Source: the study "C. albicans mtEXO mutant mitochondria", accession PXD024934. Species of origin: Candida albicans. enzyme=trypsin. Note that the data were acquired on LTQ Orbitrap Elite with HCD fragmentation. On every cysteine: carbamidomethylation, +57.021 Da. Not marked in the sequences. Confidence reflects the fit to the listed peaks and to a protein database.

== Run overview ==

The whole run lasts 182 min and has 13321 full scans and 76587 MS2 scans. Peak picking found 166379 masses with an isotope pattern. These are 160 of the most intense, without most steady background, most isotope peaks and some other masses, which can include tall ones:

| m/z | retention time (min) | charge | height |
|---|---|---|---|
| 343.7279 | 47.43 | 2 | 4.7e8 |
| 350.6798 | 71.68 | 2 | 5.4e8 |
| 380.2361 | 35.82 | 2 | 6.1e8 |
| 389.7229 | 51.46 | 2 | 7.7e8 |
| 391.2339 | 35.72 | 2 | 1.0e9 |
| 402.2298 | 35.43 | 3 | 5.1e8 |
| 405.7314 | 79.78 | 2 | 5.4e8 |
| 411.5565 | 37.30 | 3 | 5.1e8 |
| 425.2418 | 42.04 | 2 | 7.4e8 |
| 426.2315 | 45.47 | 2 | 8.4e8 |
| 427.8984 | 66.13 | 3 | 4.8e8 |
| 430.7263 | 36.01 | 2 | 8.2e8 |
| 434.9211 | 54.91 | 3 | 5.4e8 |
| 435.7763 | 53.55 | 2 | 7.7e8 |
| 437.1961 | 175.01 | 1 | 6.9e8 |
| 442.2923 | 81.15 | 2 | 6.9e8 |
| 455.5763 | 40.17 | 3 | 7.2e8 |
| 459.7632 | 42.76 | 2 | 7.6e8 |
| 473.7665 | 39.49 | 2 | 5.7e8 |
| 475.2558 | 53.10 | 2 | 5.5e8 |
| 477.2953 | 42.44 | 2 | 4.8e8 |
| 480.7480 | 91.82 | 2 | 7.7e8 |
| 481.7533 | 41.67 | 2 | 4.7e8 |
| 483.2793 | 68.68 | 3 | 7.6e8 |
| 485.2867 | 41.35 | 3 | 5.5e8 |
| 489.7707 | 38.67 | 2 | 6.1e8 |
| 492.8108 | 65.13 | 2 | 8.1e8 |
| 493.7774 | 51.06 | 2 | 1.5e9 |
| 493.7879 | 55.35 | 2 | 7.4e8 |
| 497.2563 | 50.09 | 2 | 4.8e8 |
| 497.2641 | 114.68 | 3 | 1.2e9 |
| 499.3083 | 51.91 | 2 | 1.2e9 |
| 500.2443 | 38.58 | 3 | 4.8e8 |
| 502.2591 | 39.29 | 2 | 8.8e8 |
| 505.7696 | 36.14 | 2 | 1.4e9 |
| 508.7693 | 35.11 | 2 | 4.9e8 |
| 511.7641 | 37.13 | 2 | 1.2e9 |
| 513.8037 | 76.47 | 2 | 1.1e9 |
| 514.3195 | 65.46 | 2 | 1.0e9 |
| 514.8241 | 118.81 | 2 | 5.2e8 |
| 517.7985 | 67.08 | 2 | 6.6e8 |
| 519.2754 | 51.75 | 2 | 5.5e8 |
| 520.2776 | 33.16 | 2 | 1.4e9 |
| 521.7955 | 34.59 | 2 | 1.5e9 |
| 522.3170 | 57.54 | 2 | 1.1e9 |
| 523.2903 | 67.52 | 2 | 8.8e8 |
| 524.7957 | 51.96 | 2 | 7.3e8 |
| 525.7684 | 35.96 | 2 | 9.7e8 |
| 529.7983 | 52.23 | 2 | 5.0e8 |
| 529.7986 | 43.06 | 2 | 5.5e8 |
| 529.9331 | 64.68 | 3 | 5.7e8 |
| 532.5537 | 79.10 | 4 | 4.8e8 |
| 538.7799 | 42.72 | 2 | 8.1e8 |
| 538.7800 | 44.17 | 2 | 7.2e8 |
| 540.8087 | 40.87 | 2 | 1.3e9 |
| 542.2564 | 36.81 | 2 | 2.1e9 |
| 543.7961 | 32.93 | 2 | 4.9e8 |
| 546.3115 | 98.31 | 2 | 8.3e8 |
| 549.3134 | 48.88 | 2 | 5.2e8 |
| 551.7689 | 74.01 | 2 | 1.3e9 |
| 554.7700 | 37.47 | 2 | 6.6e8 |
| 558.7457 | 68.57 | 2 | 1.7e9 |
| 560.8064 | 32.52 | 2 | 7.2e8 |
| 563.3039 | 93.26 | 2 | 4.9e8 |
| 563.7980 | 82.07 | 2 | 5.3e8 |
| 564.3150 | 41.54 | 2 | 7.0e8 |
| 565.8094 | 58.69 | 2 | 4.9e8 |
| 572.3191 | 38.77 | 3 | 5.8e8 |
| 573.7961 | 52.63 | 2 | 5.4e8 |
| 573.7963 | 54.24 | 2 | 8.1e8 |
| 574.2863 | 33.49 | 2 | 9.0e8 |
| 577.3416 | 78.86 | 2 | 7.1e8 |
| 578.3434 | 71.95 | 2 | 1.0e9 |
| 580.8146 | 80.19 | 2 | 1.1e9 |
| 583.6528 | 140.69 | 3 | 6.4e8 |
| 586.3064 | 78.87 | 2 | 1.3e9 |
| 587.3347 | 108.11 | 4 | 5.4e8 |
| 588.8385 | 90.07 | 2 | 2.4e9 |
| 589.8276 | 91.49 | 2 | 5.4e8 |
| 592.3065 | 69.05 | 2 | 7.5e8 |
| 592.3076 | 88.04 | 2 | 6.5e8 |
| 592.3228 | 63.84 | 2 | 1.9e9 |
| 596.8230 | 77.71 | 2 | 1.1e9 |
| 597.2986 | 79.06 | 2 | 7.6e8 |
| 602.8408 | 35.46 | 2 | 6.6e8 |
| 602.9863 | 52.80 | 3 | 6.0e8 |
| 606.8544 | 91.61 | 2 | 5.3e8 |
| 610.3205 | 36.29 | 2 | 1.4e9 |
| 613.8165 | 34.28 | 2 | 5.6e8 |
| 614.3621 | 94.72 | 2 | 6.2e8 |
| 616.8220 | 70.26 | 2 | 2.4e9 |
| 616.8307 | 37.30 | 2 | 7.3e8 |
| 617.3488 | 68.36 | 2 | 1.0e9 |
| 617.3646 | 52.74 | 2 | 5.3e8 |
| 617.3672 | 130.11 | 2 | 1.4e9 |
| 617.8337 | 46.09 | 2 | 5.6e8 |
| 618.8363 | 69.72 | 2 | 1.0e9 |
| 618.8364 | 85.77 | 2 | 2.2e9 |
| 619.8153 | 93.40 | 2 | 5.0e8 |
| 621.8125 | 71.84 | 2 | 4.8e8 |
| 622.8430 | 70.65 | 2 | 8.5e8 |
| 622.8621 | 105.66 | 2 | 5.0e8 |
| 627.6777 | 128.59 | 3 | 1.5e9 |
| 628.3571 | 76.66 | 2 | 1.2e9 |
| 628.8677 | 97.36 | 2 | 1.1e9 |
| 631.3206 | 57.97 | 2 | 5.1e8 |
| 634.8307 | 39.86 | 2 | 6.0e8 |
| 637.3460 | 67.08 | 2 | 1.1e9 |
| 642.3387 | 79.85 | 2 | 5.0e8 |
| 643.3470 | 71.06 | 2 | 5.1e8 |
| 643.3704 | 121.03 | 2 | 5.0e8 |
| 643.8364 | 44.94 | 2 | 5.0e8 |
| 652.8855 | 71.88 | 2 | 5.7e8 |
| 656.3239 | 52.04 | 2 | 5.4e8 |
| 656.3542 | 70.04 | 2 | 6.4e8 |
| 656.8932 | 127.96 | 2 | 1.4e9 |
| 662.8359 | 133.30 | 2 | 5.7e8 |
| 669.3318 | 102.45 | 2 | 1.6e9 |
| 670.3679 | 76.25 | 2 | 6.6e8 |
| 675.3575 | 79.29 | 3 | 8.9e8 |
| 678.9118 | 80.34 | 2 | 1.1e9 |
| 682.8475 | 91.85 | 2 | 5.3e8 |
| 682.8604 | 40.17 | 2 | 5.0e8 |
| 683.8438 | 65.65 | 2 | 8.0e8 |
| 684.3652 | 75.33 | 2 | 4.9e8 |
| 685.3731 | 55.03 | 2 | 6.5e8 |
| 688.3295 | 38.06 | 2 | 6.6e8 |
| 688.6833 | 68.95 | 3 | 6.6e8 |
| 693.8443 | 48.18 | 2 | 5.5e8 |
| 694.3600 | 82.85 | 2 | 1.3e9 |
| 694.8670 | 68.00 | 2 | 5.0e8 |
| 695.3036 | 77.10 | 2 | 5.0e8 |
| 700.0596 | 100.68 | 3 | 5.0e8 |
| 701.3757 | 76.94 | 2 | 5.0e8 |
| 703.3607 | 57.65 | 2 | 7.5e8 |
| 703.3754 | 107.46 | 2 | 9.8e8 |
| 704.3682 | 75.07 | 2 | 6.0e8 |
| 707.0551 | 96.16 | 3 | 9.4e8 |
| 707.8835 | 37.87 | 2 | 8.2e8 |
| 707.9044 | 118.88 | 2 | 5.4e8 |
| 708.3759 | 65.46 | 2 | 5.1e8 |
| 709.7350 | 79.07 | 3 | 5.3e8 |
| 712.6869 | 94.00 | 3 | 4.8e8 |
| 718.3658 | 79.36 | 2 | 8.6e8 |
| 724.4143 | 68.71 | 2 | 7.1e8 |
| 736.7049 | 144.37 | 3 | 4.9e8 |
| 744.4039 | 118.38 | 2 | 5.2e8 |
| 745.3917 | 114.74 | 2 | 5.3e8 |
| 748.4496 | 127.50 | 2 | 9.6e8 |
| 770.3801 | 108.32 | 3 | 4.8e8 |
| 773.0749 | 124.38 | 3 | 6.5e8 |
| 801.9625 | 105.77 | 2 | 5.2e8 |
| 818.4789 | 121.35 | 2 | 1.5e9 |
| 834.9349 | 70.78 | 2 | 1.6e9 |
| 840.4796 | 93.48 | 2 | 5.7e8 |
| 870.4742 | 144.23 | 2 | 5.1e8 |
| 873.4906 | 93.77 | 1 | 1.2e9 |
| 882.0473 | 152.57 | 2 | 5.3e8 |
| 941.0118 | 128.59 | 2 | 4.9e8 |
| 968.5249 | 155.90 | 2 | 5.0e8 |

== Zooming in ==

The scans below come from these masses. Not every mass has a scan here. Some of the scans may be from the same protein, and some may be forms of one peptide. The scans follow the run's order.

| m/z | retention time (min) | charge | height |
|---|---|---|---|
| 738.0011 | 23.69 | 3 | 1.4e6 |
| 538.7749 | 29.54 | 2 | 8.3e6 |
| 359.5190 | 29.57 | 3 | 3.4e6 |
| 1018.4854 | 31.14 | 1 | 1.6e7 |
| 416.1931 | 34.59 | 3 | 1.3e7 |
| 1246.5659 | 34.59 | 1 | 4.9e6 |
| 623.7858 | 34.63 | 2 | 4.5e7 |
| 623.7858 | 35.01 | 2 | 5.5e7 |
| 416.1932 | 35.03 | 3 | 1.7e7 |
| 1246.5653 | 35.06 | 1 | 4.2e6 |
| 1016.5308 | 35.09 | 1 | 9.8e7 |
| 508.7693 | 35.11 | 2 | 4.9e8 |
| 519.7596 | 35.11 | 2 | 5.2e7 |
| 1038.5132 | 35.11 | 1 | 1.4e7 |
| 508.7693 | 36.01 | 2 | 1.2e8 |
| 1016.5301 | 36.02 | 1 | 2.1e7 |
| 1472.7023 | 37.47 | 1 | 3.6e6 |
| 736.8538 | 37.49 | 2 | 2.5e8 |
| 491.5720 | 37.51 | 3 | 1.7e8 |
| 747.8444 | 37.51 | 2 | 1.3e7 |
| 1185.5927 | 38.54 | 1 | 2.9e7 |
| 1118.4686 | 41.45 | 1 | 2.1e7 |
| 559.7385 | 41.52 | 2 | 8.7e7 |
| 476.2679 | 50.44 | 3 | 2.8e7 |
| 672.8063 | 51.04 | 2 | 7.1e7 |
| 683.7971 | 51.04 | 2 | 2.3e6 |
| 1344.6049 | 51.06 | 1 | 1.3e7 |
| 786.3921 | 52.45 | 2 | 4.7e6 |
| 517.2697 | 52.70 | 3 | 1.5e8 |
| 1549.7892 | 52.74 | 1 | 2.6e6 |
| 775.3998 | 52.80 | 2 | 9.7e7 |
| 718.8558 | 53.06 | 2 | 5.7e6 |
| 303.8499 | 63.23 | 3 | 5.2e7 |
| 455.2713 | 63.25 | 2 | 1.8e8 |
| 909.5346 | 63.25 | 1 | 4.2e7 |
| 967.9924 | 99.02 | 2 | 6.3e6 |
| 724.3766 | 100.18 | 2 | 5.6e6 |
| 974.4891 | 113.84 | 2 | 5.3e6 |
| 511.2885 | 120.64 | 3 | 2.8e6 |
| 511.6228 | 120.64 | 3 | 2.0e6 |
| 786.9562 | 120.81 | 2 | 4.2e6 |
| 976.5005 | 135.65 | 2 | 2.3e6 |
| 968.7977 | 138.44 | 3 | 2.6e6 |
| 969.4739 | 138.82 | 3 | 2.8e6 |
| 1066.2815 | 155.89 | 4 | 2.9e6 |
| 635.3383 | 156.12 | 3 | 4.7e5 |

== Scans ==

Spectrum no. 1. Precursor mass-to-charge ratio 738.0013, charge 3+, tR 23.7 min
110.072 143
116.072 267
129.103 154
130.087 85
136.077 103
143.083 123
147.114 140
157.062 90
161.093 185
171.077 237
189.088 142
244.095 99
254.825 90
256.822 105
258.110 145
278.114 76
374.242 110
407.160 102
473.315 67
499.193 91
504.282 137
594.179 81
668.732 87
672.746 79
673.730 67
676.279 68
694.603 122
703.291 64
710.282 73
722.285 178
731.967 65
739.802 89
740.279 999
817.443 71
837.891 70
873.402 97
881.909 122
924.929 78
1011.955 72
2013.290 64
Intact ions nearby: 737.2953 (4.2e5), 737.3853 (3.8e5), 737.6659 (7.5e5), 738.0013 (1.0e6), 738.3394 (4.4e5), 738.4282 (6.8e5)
Peak labels: 147.11 -> y1 +K, 374.24 -> y3 +NI, 473.32 -> y4 +V, 817.44 -> y7 +SQE, 837.89 -> y16^2, 924.93 -> y18^2 +SS, 1011.96 -> y20^2 +SS, 189.09 -> b2 +ST, 129.10 -> y1-H2O, 130.09 -> y1-NH3, 171.08 -> b2-H2O, 258.11 -> b3-H2O, 161.09 -> a2, 110.07 -> imm H
Sequence: STSSSSSSNSGSNSHSQEVNIK isolated at M+1, 90%

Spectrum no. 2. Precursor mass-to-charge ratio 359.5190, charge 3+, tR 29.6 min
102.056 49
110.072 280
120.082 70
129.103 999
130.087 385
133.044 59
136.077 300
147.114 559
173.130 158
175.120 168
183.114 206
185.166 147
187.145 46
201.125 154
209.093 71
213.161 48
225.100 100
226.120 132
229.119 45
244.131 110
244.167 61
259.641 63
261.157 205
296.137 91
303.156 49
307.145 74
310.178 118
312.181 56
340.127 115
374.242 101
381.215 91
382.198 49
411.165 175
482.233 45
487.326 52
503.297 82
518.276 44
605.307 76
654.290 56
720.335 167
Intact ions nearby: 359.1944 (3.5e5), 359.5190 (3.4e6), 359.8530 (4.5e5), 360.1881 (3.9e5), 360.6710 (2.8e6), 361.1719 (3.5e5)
Peak labels: 147.11 -> y1 +K, 310.18 -> y2 +Y, 381.22 -> y3 +A, 518.28 -> y4 +H, 259.64 -> y4^2, 605.31 -> y5 +S, 303.16 -> y5^2, 720.34 -> y6 +D, 482.23 -> y8^2 +DK, 229.12 -> b2 +ID, 129.10 -> y1-H2O, 130.09 -> y1-NH3, 201.13 -> a2, 225.10 -> int. SH, 244.13 -> int. DK, 296.14 -> int. SHA, 340.13 -> int. DSH, 411.17 -> int. DSHA, 110.07 -> imm H, 136.08 -> imm Y
Sequence: IDKDSHAYK, 99%

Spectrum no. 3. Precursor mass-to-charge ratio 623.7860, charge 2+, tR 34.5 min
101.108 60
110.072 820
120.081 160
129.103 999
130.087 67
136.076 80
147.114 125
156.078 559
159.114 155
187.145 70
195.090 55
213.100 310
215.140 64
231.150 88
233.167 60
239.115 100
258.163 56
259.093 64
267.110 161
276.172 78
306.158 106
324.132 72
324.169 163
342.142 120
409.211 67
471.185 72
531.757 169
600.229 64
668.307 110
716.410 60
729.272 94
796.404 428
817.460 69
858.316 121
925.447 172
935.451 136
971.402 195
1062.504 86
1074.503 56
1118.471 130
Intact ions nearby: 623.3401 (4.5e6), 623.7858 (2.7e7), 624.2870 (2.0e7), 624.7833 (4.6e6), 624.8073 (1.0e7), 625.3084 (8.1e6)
Peak labels: 156.08 -> y1 +H, 213.10 -> y2 +G, 342.14 -> y3 +E, 471.19 -> y4 +E, 600.23 -> y5 +E, 729.27 -> y6 +E, 858.32 -> y7 +E, 971.40 -> y8 +L, 1118.47 -> y9 +F, 276.17 -> b2 +KF, 195.09 -> y2-H2O, 324.13 -> y3-H2O, 258.16 -> b2-H2O, 101.11 -> a1, 259.09 -> int. EE, 110.07 -> imm H, 120.08 -> imm F
Sequence: KFLEEEEEGH, 99%

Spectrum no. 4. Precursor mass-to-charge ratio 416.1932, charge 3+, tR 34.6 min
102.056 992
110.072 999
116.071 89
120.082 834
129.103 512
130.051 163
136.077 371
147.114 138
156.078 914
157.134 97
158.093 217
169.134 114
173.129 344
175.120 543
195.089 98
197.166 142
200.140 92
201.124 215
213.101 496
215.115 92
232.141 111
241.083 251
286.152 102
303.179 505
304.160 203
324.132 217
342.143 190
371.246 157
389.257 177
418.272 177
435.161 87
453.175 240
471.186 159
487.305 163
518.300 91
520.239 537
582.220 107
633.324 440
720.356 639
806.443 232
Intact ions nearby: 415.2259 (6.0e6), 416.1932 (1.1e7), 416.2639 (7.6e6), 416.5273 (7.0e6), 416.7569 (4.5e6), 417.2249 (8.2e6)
Same neutral mass as scan 3, at another charge and at about the same time. Recurring here: that scan's y1, y2, y3 and y4.
Peak labels: 156.08 -> y1 +H, 213.10 -> y2 +G, 342.14 -> y3 +E, 471.19 -> y4 +E, 389.26 -> b3 +KFL, 518.30 -> b4 +E, 195.09 -> y2-H2O, 324.13 -> y3-H2O, 453.18 -> y4-H2O, 582.22 -> y5-H2O, 371.25 -> b3-H2O, 102.06 -> imm E, 110.07 -> imm H, 120.08 -> imm F
Sequence: KFLEEEEEGH, 99%

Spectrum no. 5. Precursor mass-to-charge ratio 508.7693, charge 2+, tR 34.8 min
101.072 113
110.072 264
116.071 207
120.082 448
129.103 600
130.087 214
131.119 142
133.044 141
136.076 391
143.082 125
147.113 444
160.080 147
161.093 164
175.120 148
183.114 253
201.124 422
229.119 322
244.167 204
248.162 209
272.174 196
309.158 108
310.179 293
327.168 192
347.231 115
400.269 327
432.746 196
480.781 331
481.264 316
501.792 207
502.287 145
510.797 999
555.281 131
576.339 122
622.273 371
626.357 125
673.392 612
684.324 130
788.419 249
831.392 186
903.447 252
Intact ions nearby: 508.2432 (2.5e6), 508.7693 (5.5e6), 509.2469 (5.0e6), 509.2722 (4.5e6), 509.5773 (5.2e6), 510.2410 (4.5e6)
Peak labels: 147.11 -> y1 +K, 248.16 -> y2 +T, 347.23 -> y3 +V, 576.34 -> y5 +TQ, 673.39 -> y6 +P, 788.42 -> y7 +D, 903.45 -> y8 +D, 229.12 -> b2 +LD, 129.10 -> y1-H2O, 130.09 -> y1-NH3, 201.12 -> a2, 309.16 -> int. PTQ-H2O, 327.17 -> int. PTQ, 101.07 -> imm Q
Sequence: LDDPTQVTK, 99%

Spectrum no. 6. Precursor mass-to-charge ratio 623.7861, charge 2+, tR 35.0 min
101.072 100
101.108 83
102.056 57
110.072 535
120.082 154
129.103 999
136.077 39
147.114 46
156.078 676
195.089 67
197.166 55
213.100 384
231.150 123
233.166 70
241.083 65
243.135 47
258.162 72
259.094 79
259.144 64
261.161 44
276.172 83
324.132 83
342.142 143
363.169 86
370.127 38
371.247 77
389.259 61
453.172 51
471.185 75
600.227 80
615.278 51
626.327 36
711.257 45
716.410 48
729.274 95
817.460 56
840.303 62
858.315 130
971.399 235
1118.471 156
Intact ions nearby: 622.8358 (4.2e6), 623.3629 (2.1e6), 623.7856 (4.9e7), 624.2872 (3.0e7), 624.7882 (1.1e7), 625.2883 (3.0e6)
Same neutral mass as scan 4, in a different charge state and at about the same time. The peaks in common include that scan's b3, y1, y2, y3 and y4.
Peak labels: 156.08 -> y1 +H, 213.10 -> y2 +G, 342.14 -> y3 +E, 471.19 -> y4 +E, 600.23 -> y5 +E, 729.27 -> y6 +E, 858.32 -> y7 +E, 971.40 -> y8 +L, 1118.47 -> y9 +F, 276.17 -> b2 +KF, 389.26 -> b3 +L, 195.09 -> y2-H2O, 324.13 -> y3-H2O, 453.17 -> y4-H2O, 711.26 -> y6-H2O, 840.30 -> y7-H2O, 258.16 -> b2-H2O, 259.14 -> b2-NH3, 371.25 -> b3-H2O, 101.11 -> a1, 615.28 -> precursor-NH3^2, 233.17 -> int. FL-CO, 241.08 -> int. EE-H2O, 243.14 -> int. LE, 259.09 -> int. EE, 261.16 -> int. FL, 102.06 -> imm E, 110.07 -> imm H, 120.08 -> imm F
Sequence: KFLEEEEEGH, 99%

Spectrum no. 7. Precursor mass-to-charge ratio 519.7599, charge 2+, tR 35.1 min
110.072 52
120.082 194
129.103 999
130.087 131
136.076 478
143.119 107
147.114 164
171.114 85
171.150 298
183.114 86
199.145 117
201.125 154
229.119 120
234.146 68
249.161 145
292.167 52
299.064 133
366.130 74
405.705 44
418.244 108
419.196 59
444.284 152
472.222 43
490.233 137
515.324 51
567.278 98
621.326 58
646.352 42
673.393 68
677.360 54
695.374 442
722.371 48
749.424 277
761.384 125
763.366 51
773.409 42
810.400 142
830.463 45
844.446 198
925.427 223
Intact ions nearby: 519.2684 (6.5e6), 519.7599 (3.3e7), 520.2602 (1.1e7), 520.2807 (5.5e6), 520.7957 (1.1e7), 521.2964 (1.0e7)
Against scan 5, this peptide measures about 21.98 Da heavier. Recurring here: scan 5's b2, y1 and y6. Moved by the same mass: scan 5's y7 to 810.40, y8 to 925.43.
Peak labels: 147.11 -> y1 +K, 673.39 -> y6, 810.40 -> y7 +D(+21.98), 405.71 -> y7^2, 925.43 -> y8 +D, 229.12 -> b2 +LD, 366.13 -> b3 +D(+21.98), 129.10 -> y1-H2O, 130.09 -> y1-NH3, 201.13 -> a2
Sequence: LDDPTQVTK with a sodium ion in place of a proton (+21.982 Da) (unlocalised), 90%

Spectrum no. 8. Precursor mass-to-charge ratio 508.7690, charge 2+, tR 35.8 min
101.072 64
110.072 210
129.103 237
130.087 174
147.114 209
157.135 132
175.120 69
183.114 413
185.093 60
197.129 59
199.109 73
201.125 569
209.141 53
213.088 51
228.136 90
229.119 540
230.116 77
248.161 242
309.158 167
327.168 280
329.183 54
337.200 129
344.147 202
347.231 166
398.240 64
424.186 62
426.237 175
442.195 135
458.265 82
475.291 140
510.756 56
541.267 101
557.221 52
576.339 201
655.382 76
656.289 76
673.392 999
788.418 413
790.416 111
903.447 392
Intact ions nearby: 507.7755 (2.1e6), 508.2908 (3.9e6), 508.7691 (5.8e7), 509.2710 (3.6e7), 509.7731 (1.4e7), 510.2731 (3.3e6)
Same precursor as scan 5. Shared peaks include scan 5's b2, y1, y2, y3, y5, y6, y7 and y8.
Peak labels: 147.11 -> y1 +K, 248.16 -> y2 +T, 347.23 -> y3 +V, 475.29 -> y4 +Q, 576.34 -> y5 +T, 673.39 -> y6 +P, 337.20 -> y6^2, 788.42 -> y7 +D, 903.45 -> y8 +D, 229.12 -> b2 +LD, 344.15 -> b3 +D, 129.10 -> y1-H2O, 130.09 -> y1-NH3, 458.27 -> y4-NH3, 655.38 -> y6-H2O, 201.13 -> a2, 185.09 -> int. DP-CO, 199.11 -> int. PT, 213.09 -> int. DP, 228.14 -> int. QV, 230.12 -> int. TQ, 309.16 -> int. PTQ-H2O, 327.17 -> int. PTQ, 329.18 -> int. TQV, 426.24 -> int. PTQV, 442.20 -> int. DPTQ, 101.07 -> imm Q
Sequence: LDDPTQVTK, 99%

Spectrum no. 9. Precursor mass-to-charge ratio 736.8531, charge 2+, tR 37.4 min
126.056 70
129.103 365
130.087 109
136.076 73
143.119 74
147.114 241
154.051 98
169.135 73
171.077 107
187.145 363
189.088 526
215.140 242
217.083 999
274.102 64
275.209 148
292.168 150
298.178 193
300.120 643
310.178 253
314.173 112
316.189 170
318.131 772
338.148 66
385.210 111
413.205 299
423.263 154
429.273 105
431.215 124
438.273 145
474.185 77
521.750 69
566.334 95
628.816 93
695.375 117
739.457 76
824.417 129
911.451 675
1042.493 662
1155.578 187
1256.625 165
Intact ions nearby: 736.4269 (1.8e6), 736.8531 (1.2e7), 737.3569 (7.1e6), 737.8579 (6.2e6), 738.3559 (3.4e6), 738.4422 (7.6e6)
Peak labels: 147.11 -> y1 +K, 275.21 -> y2 +K, 438.27 -> y3 +Y, 566.33 -> y4 +Q, 695.38 -> y5 +E, 824.42 -> y6 +E, 911.45 -> y7 +S, 1042.49 -> y8 +M, 521.75 -> y8^2, 1155.58 -> y9 +L, 1256.63 -> y10 +T, 628.82 -> y10^2, 217.08 -> b2 +SE, 318.13 -> b3 +T, 431.22 -> b4 +L, 129.10 -> y1-H2O, 130.09 -> y1-NH3, 300.12 -> b3-H2O, 413.21 -> b4-H2O, 189.09 -> a2, 187.15 -> int. TL-CO, 215.14 -> int. TL, 292.17 -> int. YK, 474.19 -> int. SEEQ, 136.08 -> imm Y
Sequence: SETLMSEEQYKK, 99%

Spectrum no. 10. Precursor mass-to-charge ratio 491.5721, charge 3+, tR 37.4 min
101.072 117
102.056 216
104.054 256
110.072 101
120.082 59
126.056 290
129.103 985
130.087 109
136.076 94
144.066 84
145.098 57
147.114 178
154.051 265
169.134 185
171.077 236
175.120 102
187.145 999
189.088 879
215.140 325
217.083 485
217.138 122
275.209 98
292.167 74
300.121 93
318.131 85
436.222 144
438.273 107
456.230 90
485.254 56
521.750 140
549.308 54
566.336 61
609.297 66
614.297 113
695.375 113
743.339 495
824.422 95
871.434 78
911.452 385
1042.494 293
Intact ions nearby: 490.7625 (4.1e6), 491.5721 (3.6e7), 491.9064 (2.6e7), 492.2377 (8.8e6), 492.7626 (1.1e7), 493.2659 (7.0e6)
Same neutral mass as scan 9, at another charge and at about the same time. Shared peaks include scan 9's y2, y3, y4, y5, y6, y7, y8 and y8^2.
Peak labels: 147.11 -> y1 +K, 275.21 -> y2 +K, 438.27 -> y3 +Y, 566.34 -> y4 +Q, 695.38 -> y5 +E, 824.42 -> y6 +E, 911.45 -> y7 +S, 456.23 -> y7^2, 1042.49 -> y8 +M, 521.75 -> y8^2, 217.08 -> b2 +SE, 318.13 -> b3 +T, 129.10 -> y1-H2O, 130.09 -> y1-NH3, 549.31 -> y4-NH3, 300.12 -> b3-H2O, 189.09 -> a2, 187.15 -> int. TL-CO, 215.14 -> int. TL, 292.17 -> int. YK, 101.07 -> imm Q, 102.06 -> imm E, 104.05 -> imm M, 136.08 -> imm Y
Sequence: SETLMSEEQYKK, 99%

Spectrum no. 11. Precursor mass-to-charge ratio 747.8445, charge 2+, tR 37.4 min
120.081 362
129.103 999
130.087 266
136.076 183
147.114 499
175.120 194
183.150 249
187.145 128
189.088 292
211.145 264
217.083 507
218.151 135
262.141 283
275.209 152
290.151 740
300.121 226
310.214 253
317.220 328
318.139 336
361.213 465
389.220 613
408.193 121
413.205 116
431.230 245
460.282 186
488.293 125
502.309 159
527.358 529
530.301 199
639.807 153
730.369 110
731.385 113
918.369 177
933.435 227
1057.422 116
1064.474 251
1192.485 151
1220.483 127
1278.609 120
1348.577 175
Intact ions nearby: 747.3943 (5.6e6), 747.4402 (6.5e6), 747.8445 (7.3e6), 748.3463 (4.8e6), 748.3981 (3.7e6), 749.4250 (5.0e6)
Relative to scan 10, the neutral mass is about 21.98 Da heavier. The peaks in common include scan 10's b2, y1 and y2. Moved by the same mass: that scan's y7 to 933.44, y8 to 1064.47.
Peak labels: 147.11 -> y1 +K, 275.21 -> y2 +K, 933.44 -> y7, 1064.47 -> y8 +M, 1278.61 -> y10 +TL, 639.81 -> y10^2, 217.08 -> b2 +SE, 1057.42 -> b9, 1220.48 -> b10 +Y, 1348.58 -> b11 +K, 129.10 -> y1-H2O, 130.09 -> y1-NH3, 300.12 -> b3-H2O, 413.21 -> b4-H2O, 189.09 -> a2, 1192.49 -> a10, 136.08 -> imm Y
Sequence: SETLMSEEQYKK with a sodium ion in place of a proton (+21.982 Da); the site is not settled, 90%

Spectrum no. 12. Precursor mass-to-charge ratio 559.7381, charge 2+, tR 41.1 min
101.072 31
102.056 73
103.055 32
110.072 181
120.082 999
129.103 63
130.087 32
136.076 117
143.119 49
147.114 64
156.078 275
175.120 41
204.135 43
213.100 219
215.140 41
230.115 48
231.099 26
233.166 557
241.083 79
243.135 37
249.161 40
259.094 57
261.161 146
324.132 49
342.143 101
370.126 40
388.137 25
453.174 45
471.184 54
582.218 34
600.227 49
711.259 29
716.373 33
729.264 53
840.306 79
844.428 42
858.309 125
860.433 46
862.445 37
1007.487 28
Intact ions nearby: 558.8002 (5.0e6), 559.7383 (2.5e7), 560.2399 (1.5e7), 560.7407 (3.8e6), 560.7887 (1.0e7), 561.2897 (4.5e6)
Compared with scan 3, this peptide measures about 128.10 Da lighter. Recurring here: scan 3's y1, y2, y3, y4, y5, y6 and y7.
Peak labels: 156.08 -> y1 +H, 213.10 -> y2 +G, 342.14 -> y3 +E, 471.18 -> y4 +E, 600.23 -> y5 +E, 729.26 -> y6 +E, 858.31 -> y7 +E, 261.16 -> b2 +FL, 324.13 -> y3-H2O, 453.17 -> y4-H2O, 582.22 -> y5-H2O, 711.26 -> y6-H2O, 840.31 -> y7-H2O, 233.17 -> a2, 215.14 -> int. LE-CO, 231.10 -> int. EE-CO, 241.08 -> int. EE-H2O, 243.14 -> int. LE, 259.09 -> int. EE, 370.13 -> int. EEE-H2O, 388.14 -> int. EEE, 102.06 -> imm E, 110.07 -> imm H, 120.08 -> imm F
Sequence: FLEEEEEGH, 99%

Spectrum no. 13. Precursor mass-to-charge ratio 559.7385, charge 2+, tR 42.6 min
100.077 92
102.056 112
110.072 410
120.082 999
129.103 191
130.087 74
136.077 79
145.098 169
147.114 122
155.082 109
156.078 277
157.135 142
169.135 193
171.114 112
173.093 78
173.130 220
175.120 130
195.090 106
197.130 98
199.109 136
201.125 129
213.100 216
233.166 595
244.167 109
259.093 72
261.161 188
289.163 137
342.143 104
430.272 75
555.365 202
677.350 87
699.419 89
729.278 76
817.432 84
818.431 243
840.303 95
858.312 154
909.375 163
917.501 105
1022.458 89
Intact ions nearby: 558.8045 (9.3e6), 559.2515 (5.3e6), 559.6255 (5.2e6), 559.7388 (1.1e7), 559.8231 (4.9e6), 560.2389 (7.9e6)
The same precursor as scan 12, but 2 min later. Recurring here: that scan's b2, y1, y2, y3, y6 and y7.
Peak labels: 156.08 -> y1 +H, 213.10 -> y2 +G, 342.14 -> y3 +E, 729.28 -> y6 +EEE, 858.31 -> y7 +E, 261.16 -> b2 +FL, 195.09 -> y2-H2O, 840.30 -> y7-H2O, 233.17 -> a2, 259.09 -> int. EE, 102.06 -> imm E, 110.07 -> imm H, 120.08 -> imm F
Sequence: FLEEEEEGH, 99%

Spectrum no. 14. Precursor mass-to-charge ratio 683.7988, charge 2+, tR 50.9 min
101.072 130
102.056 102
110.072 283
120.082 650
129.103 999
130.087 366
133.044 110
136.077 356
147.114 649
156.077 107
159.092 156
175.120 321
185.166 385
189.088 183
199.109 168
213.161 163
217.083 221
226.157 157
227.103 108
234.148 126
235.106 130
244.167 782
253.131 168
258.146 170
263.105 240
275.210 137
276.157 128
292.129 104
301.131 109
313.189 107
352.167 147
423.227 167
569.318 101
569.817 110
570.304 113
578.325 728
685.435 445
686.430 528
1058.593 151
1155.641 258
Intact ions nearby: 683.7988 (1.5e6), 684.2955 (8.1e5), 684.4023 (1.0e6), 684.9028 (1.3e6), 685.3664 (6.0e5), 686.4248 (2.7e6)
Peak labels: none made
Sequence: no confident match

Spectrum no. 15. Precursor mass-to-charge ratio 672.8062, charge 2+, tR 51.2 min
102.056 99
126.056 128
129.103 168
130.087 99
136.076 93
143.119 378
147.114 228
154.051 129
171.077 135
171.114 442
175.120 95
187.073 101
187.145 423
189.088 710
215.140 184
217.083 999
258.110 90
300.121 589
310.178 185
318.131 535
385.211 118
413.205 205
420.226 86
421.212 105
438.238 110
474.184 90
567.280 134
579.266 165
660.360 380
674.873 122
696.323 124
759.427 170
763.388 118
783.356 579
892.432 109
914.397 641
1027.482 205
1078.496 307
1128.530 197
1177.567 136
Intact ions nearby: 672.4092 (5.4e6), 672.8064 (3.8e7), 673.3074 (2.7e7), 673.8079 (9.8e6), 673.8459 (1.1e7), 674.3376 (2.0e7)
Against scan 9, the neutral mass is about 128.09 Da lighter. Shared peaks include that scan's b2, b3 and y1. Shifted by that mass: scan 9's y3 to 310.18 (y2 here), y4 to 438.24 (y3 here), y5 to 567.28 (y4 here), y6 to 696.32 (y5 here), y7 to 783.36 (y6 here).
Peak labels: 147.11 -> y1 +K, 310.18 -> y2 +Y, 438.24 -> y3 +Q, 567.28 -> y4 +E, 696.32 -> y5 +E, 783.36 -> y6 +S, 914.40 -> y7 +M, 1027.48 -> y8 +L, 1128.53 -> y9 +T, 217.08 -> b2 +SE, 318.13 -> b3 +T, 129.10 -> y1-H2O, 130.09 -> y1-NH3, 420.23 -> y3-H2O, 421.21 -> y3-NH3, 300.12 -> b3-H2O, 413.21 -> b4-H2O, 189.09 -> a2, 187.15 -> int. TL-CO, 215.14 -> int. TL, 258.11 -> int. EQ, 474.18 -> int. SEEQ, 102.06 -> imm E, 136.08 -> imm Y
Sequence: SETLMSEEQYK, 99%

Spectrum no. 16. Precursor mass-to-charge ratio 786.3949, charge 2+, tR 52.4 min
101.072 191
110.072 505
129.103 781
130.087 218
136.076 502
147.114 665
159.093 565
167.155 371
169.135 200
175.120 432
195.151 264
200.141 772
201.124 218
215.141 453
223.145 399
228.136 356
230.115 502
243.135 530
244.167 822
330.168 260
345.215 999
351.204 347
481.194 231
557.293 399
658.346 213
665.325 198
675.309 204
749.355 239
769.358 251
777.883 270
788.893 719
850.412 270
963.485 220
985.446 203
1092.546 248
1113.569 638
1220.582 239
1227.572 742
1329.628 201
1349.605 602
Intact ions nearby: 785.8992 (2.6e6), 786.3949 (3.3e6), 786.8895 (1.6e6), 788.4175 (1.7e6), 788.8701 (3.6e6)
Peak labels: 147.11 -> y1 +K, 345.22 -> y3 +PT, 665.33 -> y12^2, 243.14 -> b2 +LE, 330.17 -> b3 +S, 481.19 -> b4 +E(+21.98), 1227.57 -> b11, 129.10 -> y1-H2O, 130.09 -> y1-NH3, 215.14 -> a2, 777.88 -> precursor-NH3^2, 110.07 -> imm H
Sequence: LESEPGILNHDPTK with a sodium ion in place of a proton (+21.982 Da) (unlocalised), 40%

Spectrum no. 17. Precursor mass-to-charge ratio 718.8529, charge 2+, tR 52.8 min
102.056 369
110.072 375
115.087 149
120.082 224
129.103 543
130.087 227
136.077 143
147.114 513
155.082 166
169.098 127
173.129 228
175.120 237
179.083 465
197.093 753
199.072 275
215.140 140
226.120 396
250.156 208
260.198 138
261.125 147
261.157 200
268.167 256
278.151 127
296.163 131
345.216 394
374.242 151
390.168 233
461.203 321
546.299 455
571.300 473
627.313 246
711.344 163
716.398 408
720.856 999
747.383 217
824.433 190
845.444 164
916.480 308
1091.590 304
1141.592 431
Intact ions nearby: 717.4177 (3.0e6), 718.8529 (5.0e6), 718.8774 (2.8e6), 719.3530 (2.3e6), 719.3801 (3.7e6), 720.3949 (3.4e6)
Peak labels: 147.11 -> y1 +K, 345.22 -> y3 +PT, 711.34 -> y6 +NHD, 824.43 -> y7 +L, 1091.59 -> y10 +PGI, 546.30 -> y10^2, 129.10 -> y1-H2O, 130.09 -> y1-NH3, 199.07 -> b2-H2O, 102.06 -> a1, 268.17 -> int. PGI, 110.07 -> imm H
Sequence: ESEPGILNHDPTK, 80%

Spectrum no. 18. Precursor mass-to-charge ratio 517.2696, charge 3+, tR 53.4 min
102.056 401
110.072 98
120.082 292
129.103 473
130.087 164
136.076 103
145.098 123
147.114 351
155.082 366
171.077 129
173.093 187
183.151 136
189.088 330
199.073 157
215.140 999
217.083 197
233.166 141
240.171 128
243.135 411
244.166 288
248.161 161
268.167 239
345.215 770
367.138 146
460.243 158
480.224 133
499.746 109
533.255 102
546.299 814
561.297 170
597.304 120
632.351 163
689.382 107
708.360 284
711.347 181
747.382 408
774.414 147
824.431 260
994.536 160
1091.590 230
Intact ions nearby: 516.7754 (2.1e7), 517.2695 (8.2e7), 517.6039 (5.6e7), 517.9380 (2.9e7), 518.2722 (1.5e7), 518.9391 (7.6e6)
Peak labels: 147.11 -> y1 +K, 248.16 -> y2 +T, 345.22 -> y3 +P, 460.24 -> y4 +D, 597.30 -> y5 +H, 711.35 -> y6 +N, 824.43 -> y7 +L, 994.54 -> y9 +GI, 1091.59 -> y10 +P, 546.30 -> y10^2, 243.14 -> b2 +LE, 129.10 -> y1-H2O, 130.09 -> y1-NH3, 708.36 -> b7-H2O, 215.14 -> a2, 155.08 -> int. PG, 189.09 -> int. ES-CO, 199.07 -> int. ES-H2O, 217.08 -> int. ES, 268.17 -> int. PGI, 367.14 -> int. NHD, 480.22 -> int. LNHD, 632.35 -> int. PGILNH, 102.06 -> imm E, 110.07 -> imm H
Sequence: LESEPGILNHDPTK, 99%

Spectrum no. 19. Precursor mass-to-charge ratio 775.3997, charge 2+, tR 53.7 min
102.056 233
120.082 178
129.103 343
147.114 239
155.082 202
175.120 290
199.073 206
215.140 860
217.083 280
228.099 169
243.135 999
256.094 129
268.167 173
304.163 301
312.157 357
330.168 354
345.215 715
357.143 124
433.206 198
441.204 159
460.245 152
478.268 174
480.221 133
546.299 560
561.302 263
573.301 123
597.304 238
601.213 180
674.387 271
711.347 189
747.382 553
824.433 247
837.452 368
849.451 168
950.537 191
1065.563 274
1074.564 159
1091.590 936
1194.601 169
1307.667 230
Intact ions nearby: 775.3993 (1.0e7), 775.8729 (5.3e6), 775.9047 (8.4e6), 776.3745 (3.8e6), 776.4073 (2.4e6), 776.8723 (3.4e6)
Same neutral mass as scan 18, at another charge and at about the same time. The peaks in common include scan 18's y1, y3, y4, y5, y6, y7, y10 and y10^2.
Peak labels: 147.11 -> y1 +K, 345.22 -> y3 +PT, 460.25 -> y4 +D, 597.30 -> y5 +H, 711.35 -> y6 +N, 824.43 -> y7 +L, 1091.59 -> y10 +PGI, 546.30 -> y10^2, 1307.67 -> y12 +SE, 243.14 -> b2 +LE, 330.17 -> b3 +S, 129.10 -> y1-H2O, 1074.56 -> y10-NH3, 312.16 -> b3-H2O, 441.20 -> b4-H2O, 215.14 -> a2, 155.08 -> int. PG, 199.07 -> int. ES-H2O, 217.08 -> int. ES, 268.17 -> int. PGI, 480.22 -> int. LNHD, 102.06 -> imm E
Sequence: LESEPGILNHDPTK, 99%

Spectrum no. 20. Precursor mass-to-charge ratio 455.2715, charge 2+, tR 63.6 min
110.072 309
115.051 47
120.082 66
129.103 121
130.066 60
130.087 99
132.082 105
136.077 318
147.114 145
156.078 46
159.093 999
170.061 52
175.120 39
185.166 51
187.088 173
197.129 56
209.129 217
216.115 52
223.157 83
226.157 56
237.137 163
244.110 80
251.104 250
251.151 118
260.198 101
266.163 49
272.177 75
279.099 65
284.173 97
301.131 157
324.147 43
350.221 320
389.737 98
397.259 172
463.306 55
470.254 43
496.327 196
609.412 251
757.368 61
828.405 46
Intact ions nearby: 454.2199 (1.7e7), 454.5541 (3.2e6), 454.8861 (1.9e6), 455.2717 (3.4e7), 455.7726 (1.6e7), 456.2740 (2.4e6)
Peak labels: 147.11 -> y1 +K, 260.20 -> y2 +I, 397.26 -> y3 +H, 496.33 -> y4 +V, 609.41 -> y5 +I, 115.05 -> b2 +GG, 301.13 -> b3 +W, 129.10 -> y1-H2O, 130.09 -> y1-NH3, 389.74 -> y6-NH3^2, 216.12 -> int. GW-CO, 223.16 -> int. HI-CO, 237.14 -> int. VH, 244.11 -> int. GW, 251.15 -> int. HI, 350.22 -> int. IVH, 463.31 -> int. IVHI, 110.07 -> imm H, 159.09 -> imm W
Sequence: GGWIVHIK, 99%

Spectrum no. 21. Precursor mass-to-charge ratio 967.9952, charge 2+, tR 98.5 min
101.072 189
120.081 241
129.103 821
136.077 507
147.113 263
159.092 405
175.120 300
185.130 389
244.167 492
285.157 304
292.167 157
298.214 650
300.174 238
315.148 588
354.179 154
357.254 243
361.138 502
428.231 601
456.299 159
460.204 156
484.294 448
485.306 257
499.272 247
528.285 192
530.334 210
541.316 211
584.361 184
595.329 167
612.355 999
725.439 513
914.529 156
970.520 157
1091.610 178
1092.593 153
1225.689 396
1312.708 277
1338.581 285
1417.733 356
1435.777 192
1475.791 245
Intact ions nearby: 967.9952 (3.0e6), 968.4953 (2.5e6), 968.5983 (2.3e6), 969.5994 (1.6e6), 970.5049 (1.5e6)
Peak labels: 147.11 -> y1 +K, 530.33 -> y5, 914.53 -> y9, 1225.69 -> y12 +PVD, 1312.71 -> y13 +S, 1475.79 -> y14 +Y, 361.14 -> b4, 460.20 -> b5 +V, 129.10 -> y1-H2O, 136.08 -> imm Y
Sequence: SSADVYSPVDGEVVGVNLK, 90%

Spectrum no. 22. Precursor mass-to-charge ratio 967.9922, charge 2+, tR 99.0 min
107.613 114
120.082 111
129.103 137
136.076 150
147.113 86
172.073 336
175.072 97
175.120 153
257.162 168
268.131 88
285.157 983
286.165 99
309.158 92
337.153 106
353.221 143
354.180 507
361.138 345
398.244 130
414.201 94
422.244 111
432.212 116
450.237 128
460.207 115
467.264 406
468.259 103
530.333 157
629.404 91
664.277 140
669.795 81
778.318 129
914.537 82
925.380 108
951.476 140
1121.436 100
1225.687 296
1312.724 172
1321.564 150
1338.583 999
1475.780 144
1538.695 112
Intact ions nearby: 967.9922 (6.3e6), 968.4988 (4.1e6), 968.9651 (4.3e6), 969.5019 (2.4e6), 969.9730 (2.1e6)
Same precursor as scan 21. Recurring here: that scan's b4, b5, y1, y5, y9, y12, y13 and y14.
Peak labels: 147.11 -> y1 +K, 530.33 -> y5, 629.40 -> y6 +V, 914.54 -> y9 +GEV, 1225.69 -> y12 +PVD, 1312.72 -> y13 +S, 1475.78 -> y14 +Y, 175.07 -> b2 +SS, 361.14 -> b4 +AD, 460.21 -> b5 +V, 129.10 -> y1-H2O, 432.21 -> a5, 136.08 -> imm Y
Sequence: SSADVYSPVDGEVVGVNLK, 99%

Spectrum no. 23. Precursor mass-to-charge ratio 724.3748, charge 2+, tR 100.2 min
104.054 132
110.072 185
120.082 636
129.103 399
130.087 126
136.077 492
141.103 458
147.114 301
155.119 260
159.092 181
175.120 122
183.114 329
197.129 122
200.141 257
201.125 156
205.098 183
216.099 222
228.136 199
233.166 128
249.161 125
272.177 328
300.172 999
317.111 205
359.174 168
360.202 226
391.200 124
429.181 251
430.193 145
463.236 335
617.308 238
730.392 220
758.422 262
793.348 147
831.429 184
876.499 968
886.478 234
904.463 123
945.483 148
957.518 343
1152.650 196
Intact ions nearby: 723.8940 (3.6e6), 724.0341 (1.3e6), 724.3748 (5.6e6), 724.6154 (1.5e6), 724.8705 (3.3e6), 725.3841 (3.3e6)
Peak labels: 147.11 -> y1 +K, 904.46 -> y8, 317.11 -> b3 +SDN, 430.19 -> b4 +I, 129.10 -> y1-H2O, 130.09 -> y1-NH3, 104.05 -> imm M
Sequence: SDNILLNMDGNIK isolated at M+1, 60%

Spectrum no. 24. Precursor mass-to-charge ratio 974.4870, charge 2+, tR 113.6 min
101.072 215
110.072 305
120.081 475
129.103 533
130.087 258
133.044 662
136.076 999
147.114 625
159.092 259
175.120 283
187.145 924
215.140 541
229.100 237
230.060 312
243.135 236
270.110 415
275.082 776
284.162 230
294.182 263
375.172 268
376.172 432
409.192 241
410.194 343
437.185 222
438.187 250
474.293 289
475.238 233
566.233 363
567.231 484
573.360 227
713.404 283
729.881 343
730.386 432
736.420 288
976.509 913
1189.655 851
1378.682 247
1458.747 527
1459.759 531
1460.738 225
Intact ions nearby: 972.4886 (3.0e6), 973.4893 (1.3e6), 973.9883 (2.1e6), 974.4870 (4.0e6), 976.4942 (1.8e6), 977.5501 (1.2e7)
Peak labels: 147.11 -> y1 +K, 474.29 -> y4 +DLV, 573.36 -> y5 +V, 736.42 -> y6 +Y, 1189.66 -> y10, 1458.75 -> y13 +PGD, 729.88 -> y13^2, 215.14 -> b2 +TI, 375.17 -> b3 +C, 129.10 -> y1-H2O, 130.09 -> y1-NH3, 187.15 -> a2, 270.11 -> int. PGD, 133.04 -> imm C(cam), 136.08 -> imm Y, 730.39 -> y13^2 13C, 1459.76 -> y13 13C
Sequence: TICNPGDPNELYVDLVK isolated at M+1, 99%

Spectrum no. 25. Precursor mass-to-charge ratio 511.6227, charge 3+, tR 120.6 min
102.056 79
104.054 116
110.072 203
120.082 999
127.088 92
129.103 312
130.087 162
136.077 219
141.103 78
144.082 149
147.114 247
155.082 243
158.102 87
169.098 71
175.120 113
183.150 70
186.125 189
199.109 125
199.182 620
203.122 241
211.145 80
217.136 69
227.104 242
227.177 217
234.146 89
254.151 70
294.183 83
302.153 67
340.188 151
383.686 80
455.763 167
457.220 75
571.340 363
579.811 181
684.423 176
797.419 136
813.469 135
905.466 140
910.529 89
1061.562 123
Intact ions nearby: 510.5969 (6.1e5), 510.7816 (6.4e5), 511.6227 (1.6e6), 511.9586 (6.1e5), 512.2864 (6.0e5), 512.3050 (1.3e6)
Peak labels: 147.11 -> y1 +K, 905.47 -> y8, 1061.56 -> y10 +GV, 579.81 -> y11^2 +P, 227.18 -> b2 +LI, 129.10 -> y1-H2O, 130.09 -> y1-NH3, 199.18 -> a2, 127.09 -> int. PG-CO, 155.08 -> int. PG, 254.15 -> int. PGV, 302.15 -> int. FPG, 110.07 -> imm H, 120.08 -> imm F
Sequence: LIFPGVGNFGHFVK isolated at M+1, 90%

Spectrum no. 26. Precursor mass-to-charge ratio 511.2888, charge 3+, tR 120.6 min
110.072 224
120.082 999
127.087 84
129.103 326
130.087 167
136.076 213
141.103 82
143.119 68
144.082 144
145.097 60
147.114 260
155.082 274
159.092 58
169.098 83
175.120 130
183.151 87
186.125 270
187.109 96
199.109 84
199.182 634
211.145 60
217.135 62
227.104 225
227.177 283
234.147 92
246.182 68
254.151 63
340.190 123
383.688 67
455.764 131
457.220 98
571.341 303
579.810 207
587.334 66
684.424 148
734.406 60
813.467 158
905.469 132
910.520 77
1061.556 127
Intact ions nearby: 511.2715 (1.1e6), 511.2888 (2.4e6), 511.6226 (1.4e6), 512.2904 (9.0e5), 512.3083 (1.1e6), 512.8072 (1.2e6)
Peak labels: 147.11 -> y1 +K, 246.18 -> y2 +V, 587.33 -> y5 +GHF, 734.41 -> y6 +F, 905.47 -> y8 +GN, 1061.56 -> y10 +GV, 579.81 -> y11^2 +P, 227.18 -> b2 +LI, 129.10 -> y1-H2O, 130.09 -> y1-NH3, 199.18 -> a2, 127.09 -> int. PG-CO, 155.08 -> int. PG, 254.15 -> int. PGV, 110.07 -> imm H, 120.08 -> imm F
Sequence: LIFPGVGNFGHFVK, 99%

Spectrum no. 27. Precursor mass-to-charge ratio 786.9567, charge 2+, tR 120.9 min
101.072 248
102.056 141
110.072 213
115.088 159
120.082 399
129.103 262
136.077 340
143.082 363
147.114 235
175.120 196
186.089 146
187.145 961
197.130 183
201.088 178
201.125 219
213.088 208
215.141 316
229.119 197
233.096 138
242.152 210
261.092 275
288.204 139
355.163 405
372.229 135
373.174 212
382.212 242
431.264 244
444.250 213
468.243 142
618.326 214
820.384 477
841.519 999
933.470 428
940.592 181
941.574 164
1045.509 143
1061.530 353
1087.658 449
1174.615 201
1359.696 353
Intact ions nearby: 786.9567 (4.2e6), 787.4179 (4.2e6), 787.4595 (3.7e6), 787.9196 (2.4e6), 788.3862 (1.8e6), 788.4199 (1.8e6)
Peak labels: 147.11 -> y1 +K, 431.26 -> y5, 841.52 -> y9, 940.59 -> y10 +V, 1087.66 -> y11 +F, 143.08 -> b2 +AA, 373.17 -> b4 +ET, 129.10 -> y1-H2O, 355.16 -> b4-H2O, 115.09 -> a2, 102.06 -> imm E, 120.08 -> imm F
Sequence: AAETIFVPLTVGGGIK, 90%
Further peaks fit a co-eluting peptide: TIGGALQISDNSELR/2 at m/z 787.42, with 175.12 -> y1, 215.14 -> b2, 288.20 -> y2, 618.33 -> y5, 820.38 -> y7, 933.47 -> y8, 1061.53 -> y9, 1174.62 -> y10, 1359.70 -> y13

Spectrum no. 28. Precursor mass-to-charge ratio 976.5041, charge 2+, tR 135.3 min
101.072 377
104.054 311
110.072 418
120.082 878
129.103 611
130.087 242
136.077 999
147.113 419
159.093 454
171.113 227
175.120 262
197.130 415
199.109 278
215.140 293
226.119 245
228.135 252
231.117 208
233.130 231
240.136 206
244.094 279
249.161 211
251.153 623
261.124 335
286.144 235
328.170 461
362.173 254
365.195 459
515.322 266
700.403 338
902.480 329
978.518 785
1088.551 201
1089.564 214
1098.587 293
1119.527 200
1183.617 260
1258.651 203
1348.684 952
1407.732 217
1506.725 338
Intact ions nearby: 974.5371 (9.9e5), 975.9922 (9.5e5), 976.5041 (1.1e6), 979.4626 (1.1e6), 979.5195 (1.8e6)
Peak labels: 175.12 -> y1 +R, 700.40 -> y6, 902.48 -> y8 +MA, 1348.68 -> y11 +PYW, 215.14 -> b2 +IT, 197.13 -> b2-H2O, 328.17 -> b3-H2O, 362.17 -> int. TPY, 104.05 -> imm M, 136.08 -> imm Y, 159.09 -> imm W
Sequence: ITMVGTPYWMAPEIVSR isolated at M+1, 90%

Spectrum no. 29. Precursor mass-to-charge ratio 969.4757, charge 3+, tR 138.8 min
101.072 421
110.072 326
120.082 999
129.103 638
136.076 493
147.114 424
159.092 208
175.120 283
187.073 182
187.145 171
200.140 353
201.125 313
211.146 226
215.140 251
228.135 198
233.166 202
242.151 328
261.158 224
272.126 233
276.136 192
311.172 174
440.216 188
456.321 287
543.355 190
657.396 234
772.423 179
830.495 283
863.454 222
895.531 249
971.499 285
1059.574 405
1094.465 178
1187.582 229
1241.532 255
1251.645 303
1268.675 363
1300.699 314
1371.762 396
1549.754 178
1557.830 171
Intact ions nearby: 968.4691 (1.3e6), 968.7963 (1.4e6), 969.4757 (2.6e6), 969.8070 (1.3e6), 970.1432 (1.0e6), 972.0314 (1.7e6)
Peak labels: 147.11 -> y1 +K, 456.32 -> y4 +PLV, 543.36 -> y5 +S, 830.50 -> y8 +SSL, 1549.75 -> y14, 187.07 -> b2 +AD, 129.10 -> y1-H2O, 110.07 -> imm H, 120.08 -> imm F
Sequence: ADADELLHDNFITECDDVSSLSPLVK isolated at M+3, 90%

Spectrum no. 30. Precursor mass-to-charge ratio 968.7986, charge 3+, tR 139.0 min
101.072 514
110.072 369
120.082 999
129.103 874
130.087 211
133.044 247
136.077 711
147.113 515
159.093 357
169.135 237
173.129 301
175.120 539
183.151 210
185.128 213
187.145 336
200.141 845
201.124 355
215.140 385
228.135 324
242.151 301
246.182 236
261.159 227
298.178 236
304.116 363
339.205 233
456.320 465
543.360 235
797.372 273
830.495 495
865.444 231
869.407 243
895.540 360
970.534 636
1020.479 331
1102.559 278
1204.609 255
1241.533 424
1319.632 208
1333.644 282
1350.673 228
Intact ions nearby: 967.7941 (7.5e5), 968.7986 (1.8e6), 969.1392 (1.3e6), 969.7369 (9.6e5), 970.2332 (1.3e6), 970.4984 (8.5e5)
Peak labels: 147.11 -> y1 +K, 246.18 -> y2 +V, 456.32 -> y4 +PL, 543.36 -> y5 +S, 830.50 -> y8 +SSL, 1319.63 -> y12, 1241.53 -> b11, 129.10 -> y1-H2O, 130.09 -> y1-NH3, 298.18 -> int. LSP, 110.07 -> imm H, 120.08 -> imm F, 133.04 -> imm C(cam)
Sequence: ADADELLHDNFITECDDVSSLSPLVK isolated at M+1, 90%

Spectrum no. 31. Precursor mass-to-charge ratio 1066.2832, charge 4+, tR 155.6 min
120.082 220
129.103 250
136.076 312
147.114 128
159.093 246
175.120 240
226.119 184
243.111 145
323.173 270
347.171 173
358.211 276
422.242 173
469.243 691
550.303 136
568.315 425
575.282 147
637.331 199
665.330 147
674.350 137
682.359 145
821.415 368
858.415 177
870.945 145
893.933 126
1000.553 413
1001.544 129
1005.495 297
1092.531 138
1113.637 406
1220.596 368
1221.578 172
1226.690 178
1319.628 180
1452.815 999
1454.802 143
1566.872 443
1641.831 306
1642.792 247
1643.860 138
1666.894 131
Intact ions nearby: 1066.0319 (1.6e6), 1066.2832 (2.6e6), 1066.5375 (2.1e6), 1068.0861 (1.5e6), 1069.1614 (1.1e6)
Peak labels: none made
Sequence: unassigned

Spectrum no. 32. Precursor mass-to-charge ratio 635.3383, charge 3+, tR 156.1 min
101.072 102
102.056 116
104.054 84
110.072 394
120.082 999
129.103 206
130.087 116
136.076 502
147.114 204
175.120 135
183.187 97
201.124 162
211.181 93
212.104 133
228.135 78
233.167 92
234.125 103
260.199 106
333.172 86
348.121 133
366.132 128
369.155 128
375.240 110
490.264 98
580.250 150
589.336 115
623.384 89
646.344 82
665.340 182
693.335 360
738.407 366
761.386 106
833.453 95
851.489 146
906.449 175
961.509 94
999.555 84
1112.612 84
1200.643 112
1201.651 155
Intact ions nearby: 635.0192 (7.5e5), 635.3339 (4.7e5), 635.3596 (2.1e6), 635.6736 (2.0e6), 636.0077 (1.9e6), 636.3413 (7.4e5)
Peak labels: 147.11 -> y1 +K, 260.20 -> y2 +L, 623.38 -> y5 +SYL, 738.41 -> y6 +D, 851.49 -> y7 +I, 1112.61 -> y9 +NF, 369.16 -> b4, 580.25 -> b6 +PN, 693.34 -> b7 +I, 906.45 -> b9 +VN, 129.10 -> y1-H2O, 130.09 -> y1-NH3, 665.34 -> a7, 212.10 -> int. PN, 228.14 -> int. NI, 348.12 -> int. DSY-H2O, 366.13 -> int. DSY, 110.07 -> imm H, 120.08 -> imm F, 136.08 -> imm Y
Sequence: GSSHPNIVNFIDSYLLK, 99%

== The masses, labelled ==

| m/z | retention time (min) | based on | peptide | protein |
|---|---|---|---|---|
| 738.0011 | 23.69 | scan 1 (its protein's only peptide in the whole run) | STSSSSSSNSGSNSHSQEVNIK isolated at M+1 | CST20 (rests on one peptide) |
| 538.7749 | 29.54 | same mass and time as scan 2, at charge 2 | IDKDSHAYK | GCV3 |
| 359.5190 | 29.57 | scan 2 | IDKDSHAYK | GCV3 |
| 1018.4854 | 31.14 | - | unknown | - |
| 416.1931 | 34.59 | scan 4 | KFLEEEEEGH | GCV3 |
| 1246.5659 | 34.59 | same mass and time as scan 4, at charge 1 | KFLEEEEEGH | GCV3 |
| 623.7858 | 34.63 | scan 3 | KFLEEEEEGH | GCV3 |
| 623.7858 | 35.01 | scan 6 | KFLEEEEEGH | GCV3 |
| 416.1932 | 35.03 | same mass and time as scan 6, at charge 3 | KFLEEEEEGH | GCV3 |
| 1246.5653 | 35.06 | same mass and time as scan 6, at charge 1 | KFLEEEEEGH | GCV3 |
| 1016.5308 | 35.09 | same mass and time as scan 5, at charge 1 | LDDPTQVTK | GCV3 |
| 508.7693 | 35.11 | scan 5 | LDDPTQVTK | GCV3 |
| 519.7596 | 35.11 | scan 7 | LDDPTQVTK and a sodium ion in place of a proton (+21.982 Da), position not fixed by the fragments | GCV3 |
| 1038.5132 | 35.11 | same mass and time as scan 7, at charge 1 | LDDPTQVTK with a sodium ion in place of a proton (+21.982 Da); the site is not settled | GCV3 |
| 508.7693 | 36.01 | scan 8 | LDDPTQVTK | GCV3 |
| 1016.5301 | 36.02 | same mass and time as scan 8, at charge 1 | LDDPTQVTK | GCV3 |
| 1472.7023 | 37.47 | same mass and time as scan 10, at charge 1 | SETLMSEEQYKK | GCV3 |
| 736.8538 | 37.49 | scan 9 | SETLMSEEQYKK | GCV3 |
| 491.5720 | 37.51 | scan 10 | SETLMSEEQYKK | GCV3 |
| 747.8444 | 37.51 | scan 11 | SETLMSEEQYKK + a sodium ion in place of a proton (+21.982 Da) (site open) | GCV3 |
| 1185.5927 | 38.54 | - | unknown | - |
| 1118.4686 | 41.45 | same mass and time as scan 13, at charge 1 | FLEEEEEGH | GCV3 |
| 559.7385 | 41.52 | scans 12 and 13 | FLEEEEEGH | GCV3 |
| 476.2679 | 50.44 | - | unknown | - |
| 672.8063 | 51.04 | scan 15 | SETLMSEEQYK | GCV3 |
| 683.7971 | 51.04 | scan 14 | unknown | - |
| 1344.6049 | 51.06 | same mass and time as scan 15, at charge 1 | SETLMSEEQYK | GCV3 |
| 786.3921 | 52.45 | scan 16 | LESEPGILNHDPTK with a sodium ion in place of a proton (+21.982 Da); the site is not settled (only a guess) | GCV3, if the peptide is right |
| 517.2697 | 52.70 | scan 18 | LESEPGILNHDPTK | GCV3 |
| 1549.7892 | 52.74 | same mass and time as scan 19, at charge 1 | LESEPGILNHDPTK | GCV3 |
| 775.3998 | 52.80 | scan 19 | LESEPGILNHDPTK | GCV3 |
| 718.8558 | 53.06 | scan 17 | ESEPGILNHDPTK (uncertain) | GCV3, if the peptide is right |
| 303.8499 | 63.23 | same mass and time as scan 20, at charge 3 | GGWIVHIK | GCV3 |
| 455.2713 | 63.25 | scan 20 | GGWIVHIK | GCV3 |
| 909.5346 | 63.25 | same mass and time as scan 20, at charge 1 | GGWIVHIK | GCV3 |
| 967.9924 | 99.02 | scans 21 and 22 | SSADVYSPVDGEVVGVNLK | GCV3 |
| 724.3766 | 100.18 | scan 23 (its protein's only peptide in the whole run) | SDNILLNMDGNIK isolated at M+1 (uncertain) | CST20, if the peptide is right (rests on one peptide) |
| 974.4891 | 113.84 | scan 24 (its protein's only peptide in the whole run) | TICNPGDPNELYVDLVK isolated at M+1 | CST20 (rests on one peptide) |
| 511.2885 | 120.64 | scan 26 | LIFPGVGNFGHFVK | HIS7 |
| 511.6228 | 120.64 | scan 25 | LIFPGVGNFGHFVK isolated at M+1 | HIS7 |
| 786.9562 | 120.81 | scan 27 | AAETIFVPLTVGGGIK | HIS7 |
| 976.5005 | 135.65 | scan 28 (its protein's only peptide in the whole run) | ITMVGTPYWMAPEIVSR isolated at M+1 | CST20 (rests on one peptide) |
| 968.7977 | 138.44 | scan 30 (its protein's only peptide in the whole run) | ADADELLHDNFITECDDVSSLSPLVK isolated at M+1 | CST20 (rests on one peptide) |
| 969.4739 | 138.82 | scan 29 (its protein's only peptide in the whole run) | ADADELLHDNFITECDDVSSLSPLVK isolated at M+3 | CST20 (rests on one peptide) |
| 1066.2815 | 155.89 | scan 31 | unknown | - |
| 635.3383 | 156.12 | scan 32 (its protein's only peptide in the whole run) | GSSHPNIVNFIDSYLLK | CST20 (rests on one peptide) |

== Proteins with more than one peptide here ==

- Scans 1, 24, 28, 29, 30 and 32: 5 peptides of Serine/threonine-protein kinase CST20 (CST20, P0CY24). These scans cover residues 451-472, 940-956, 1003-1019, 1104-1120 and 1192-1217 of its 1228 residues. Scan 23 may belong here too.
- Scans 2, 3, 4, 5, 6, 7, 8, 9, 10, 11, 12, 13, 15, 18, 19, 20, 21 and 22: 9 peptides of Glycine cleavage system H protein (GCV3, Q5AKX1). These scans cover residues 31-39 and 107-177 of its 177 residues. Scans 16 and 17 may belong here too.
- Scans 25, 26 and 27: 2 peptides of Imidazole glycerol phosphate synthase hisHF (HIS7, A0A1D8PRE9). These scans cover residues 50-63 and 383-398 of its 627 residues.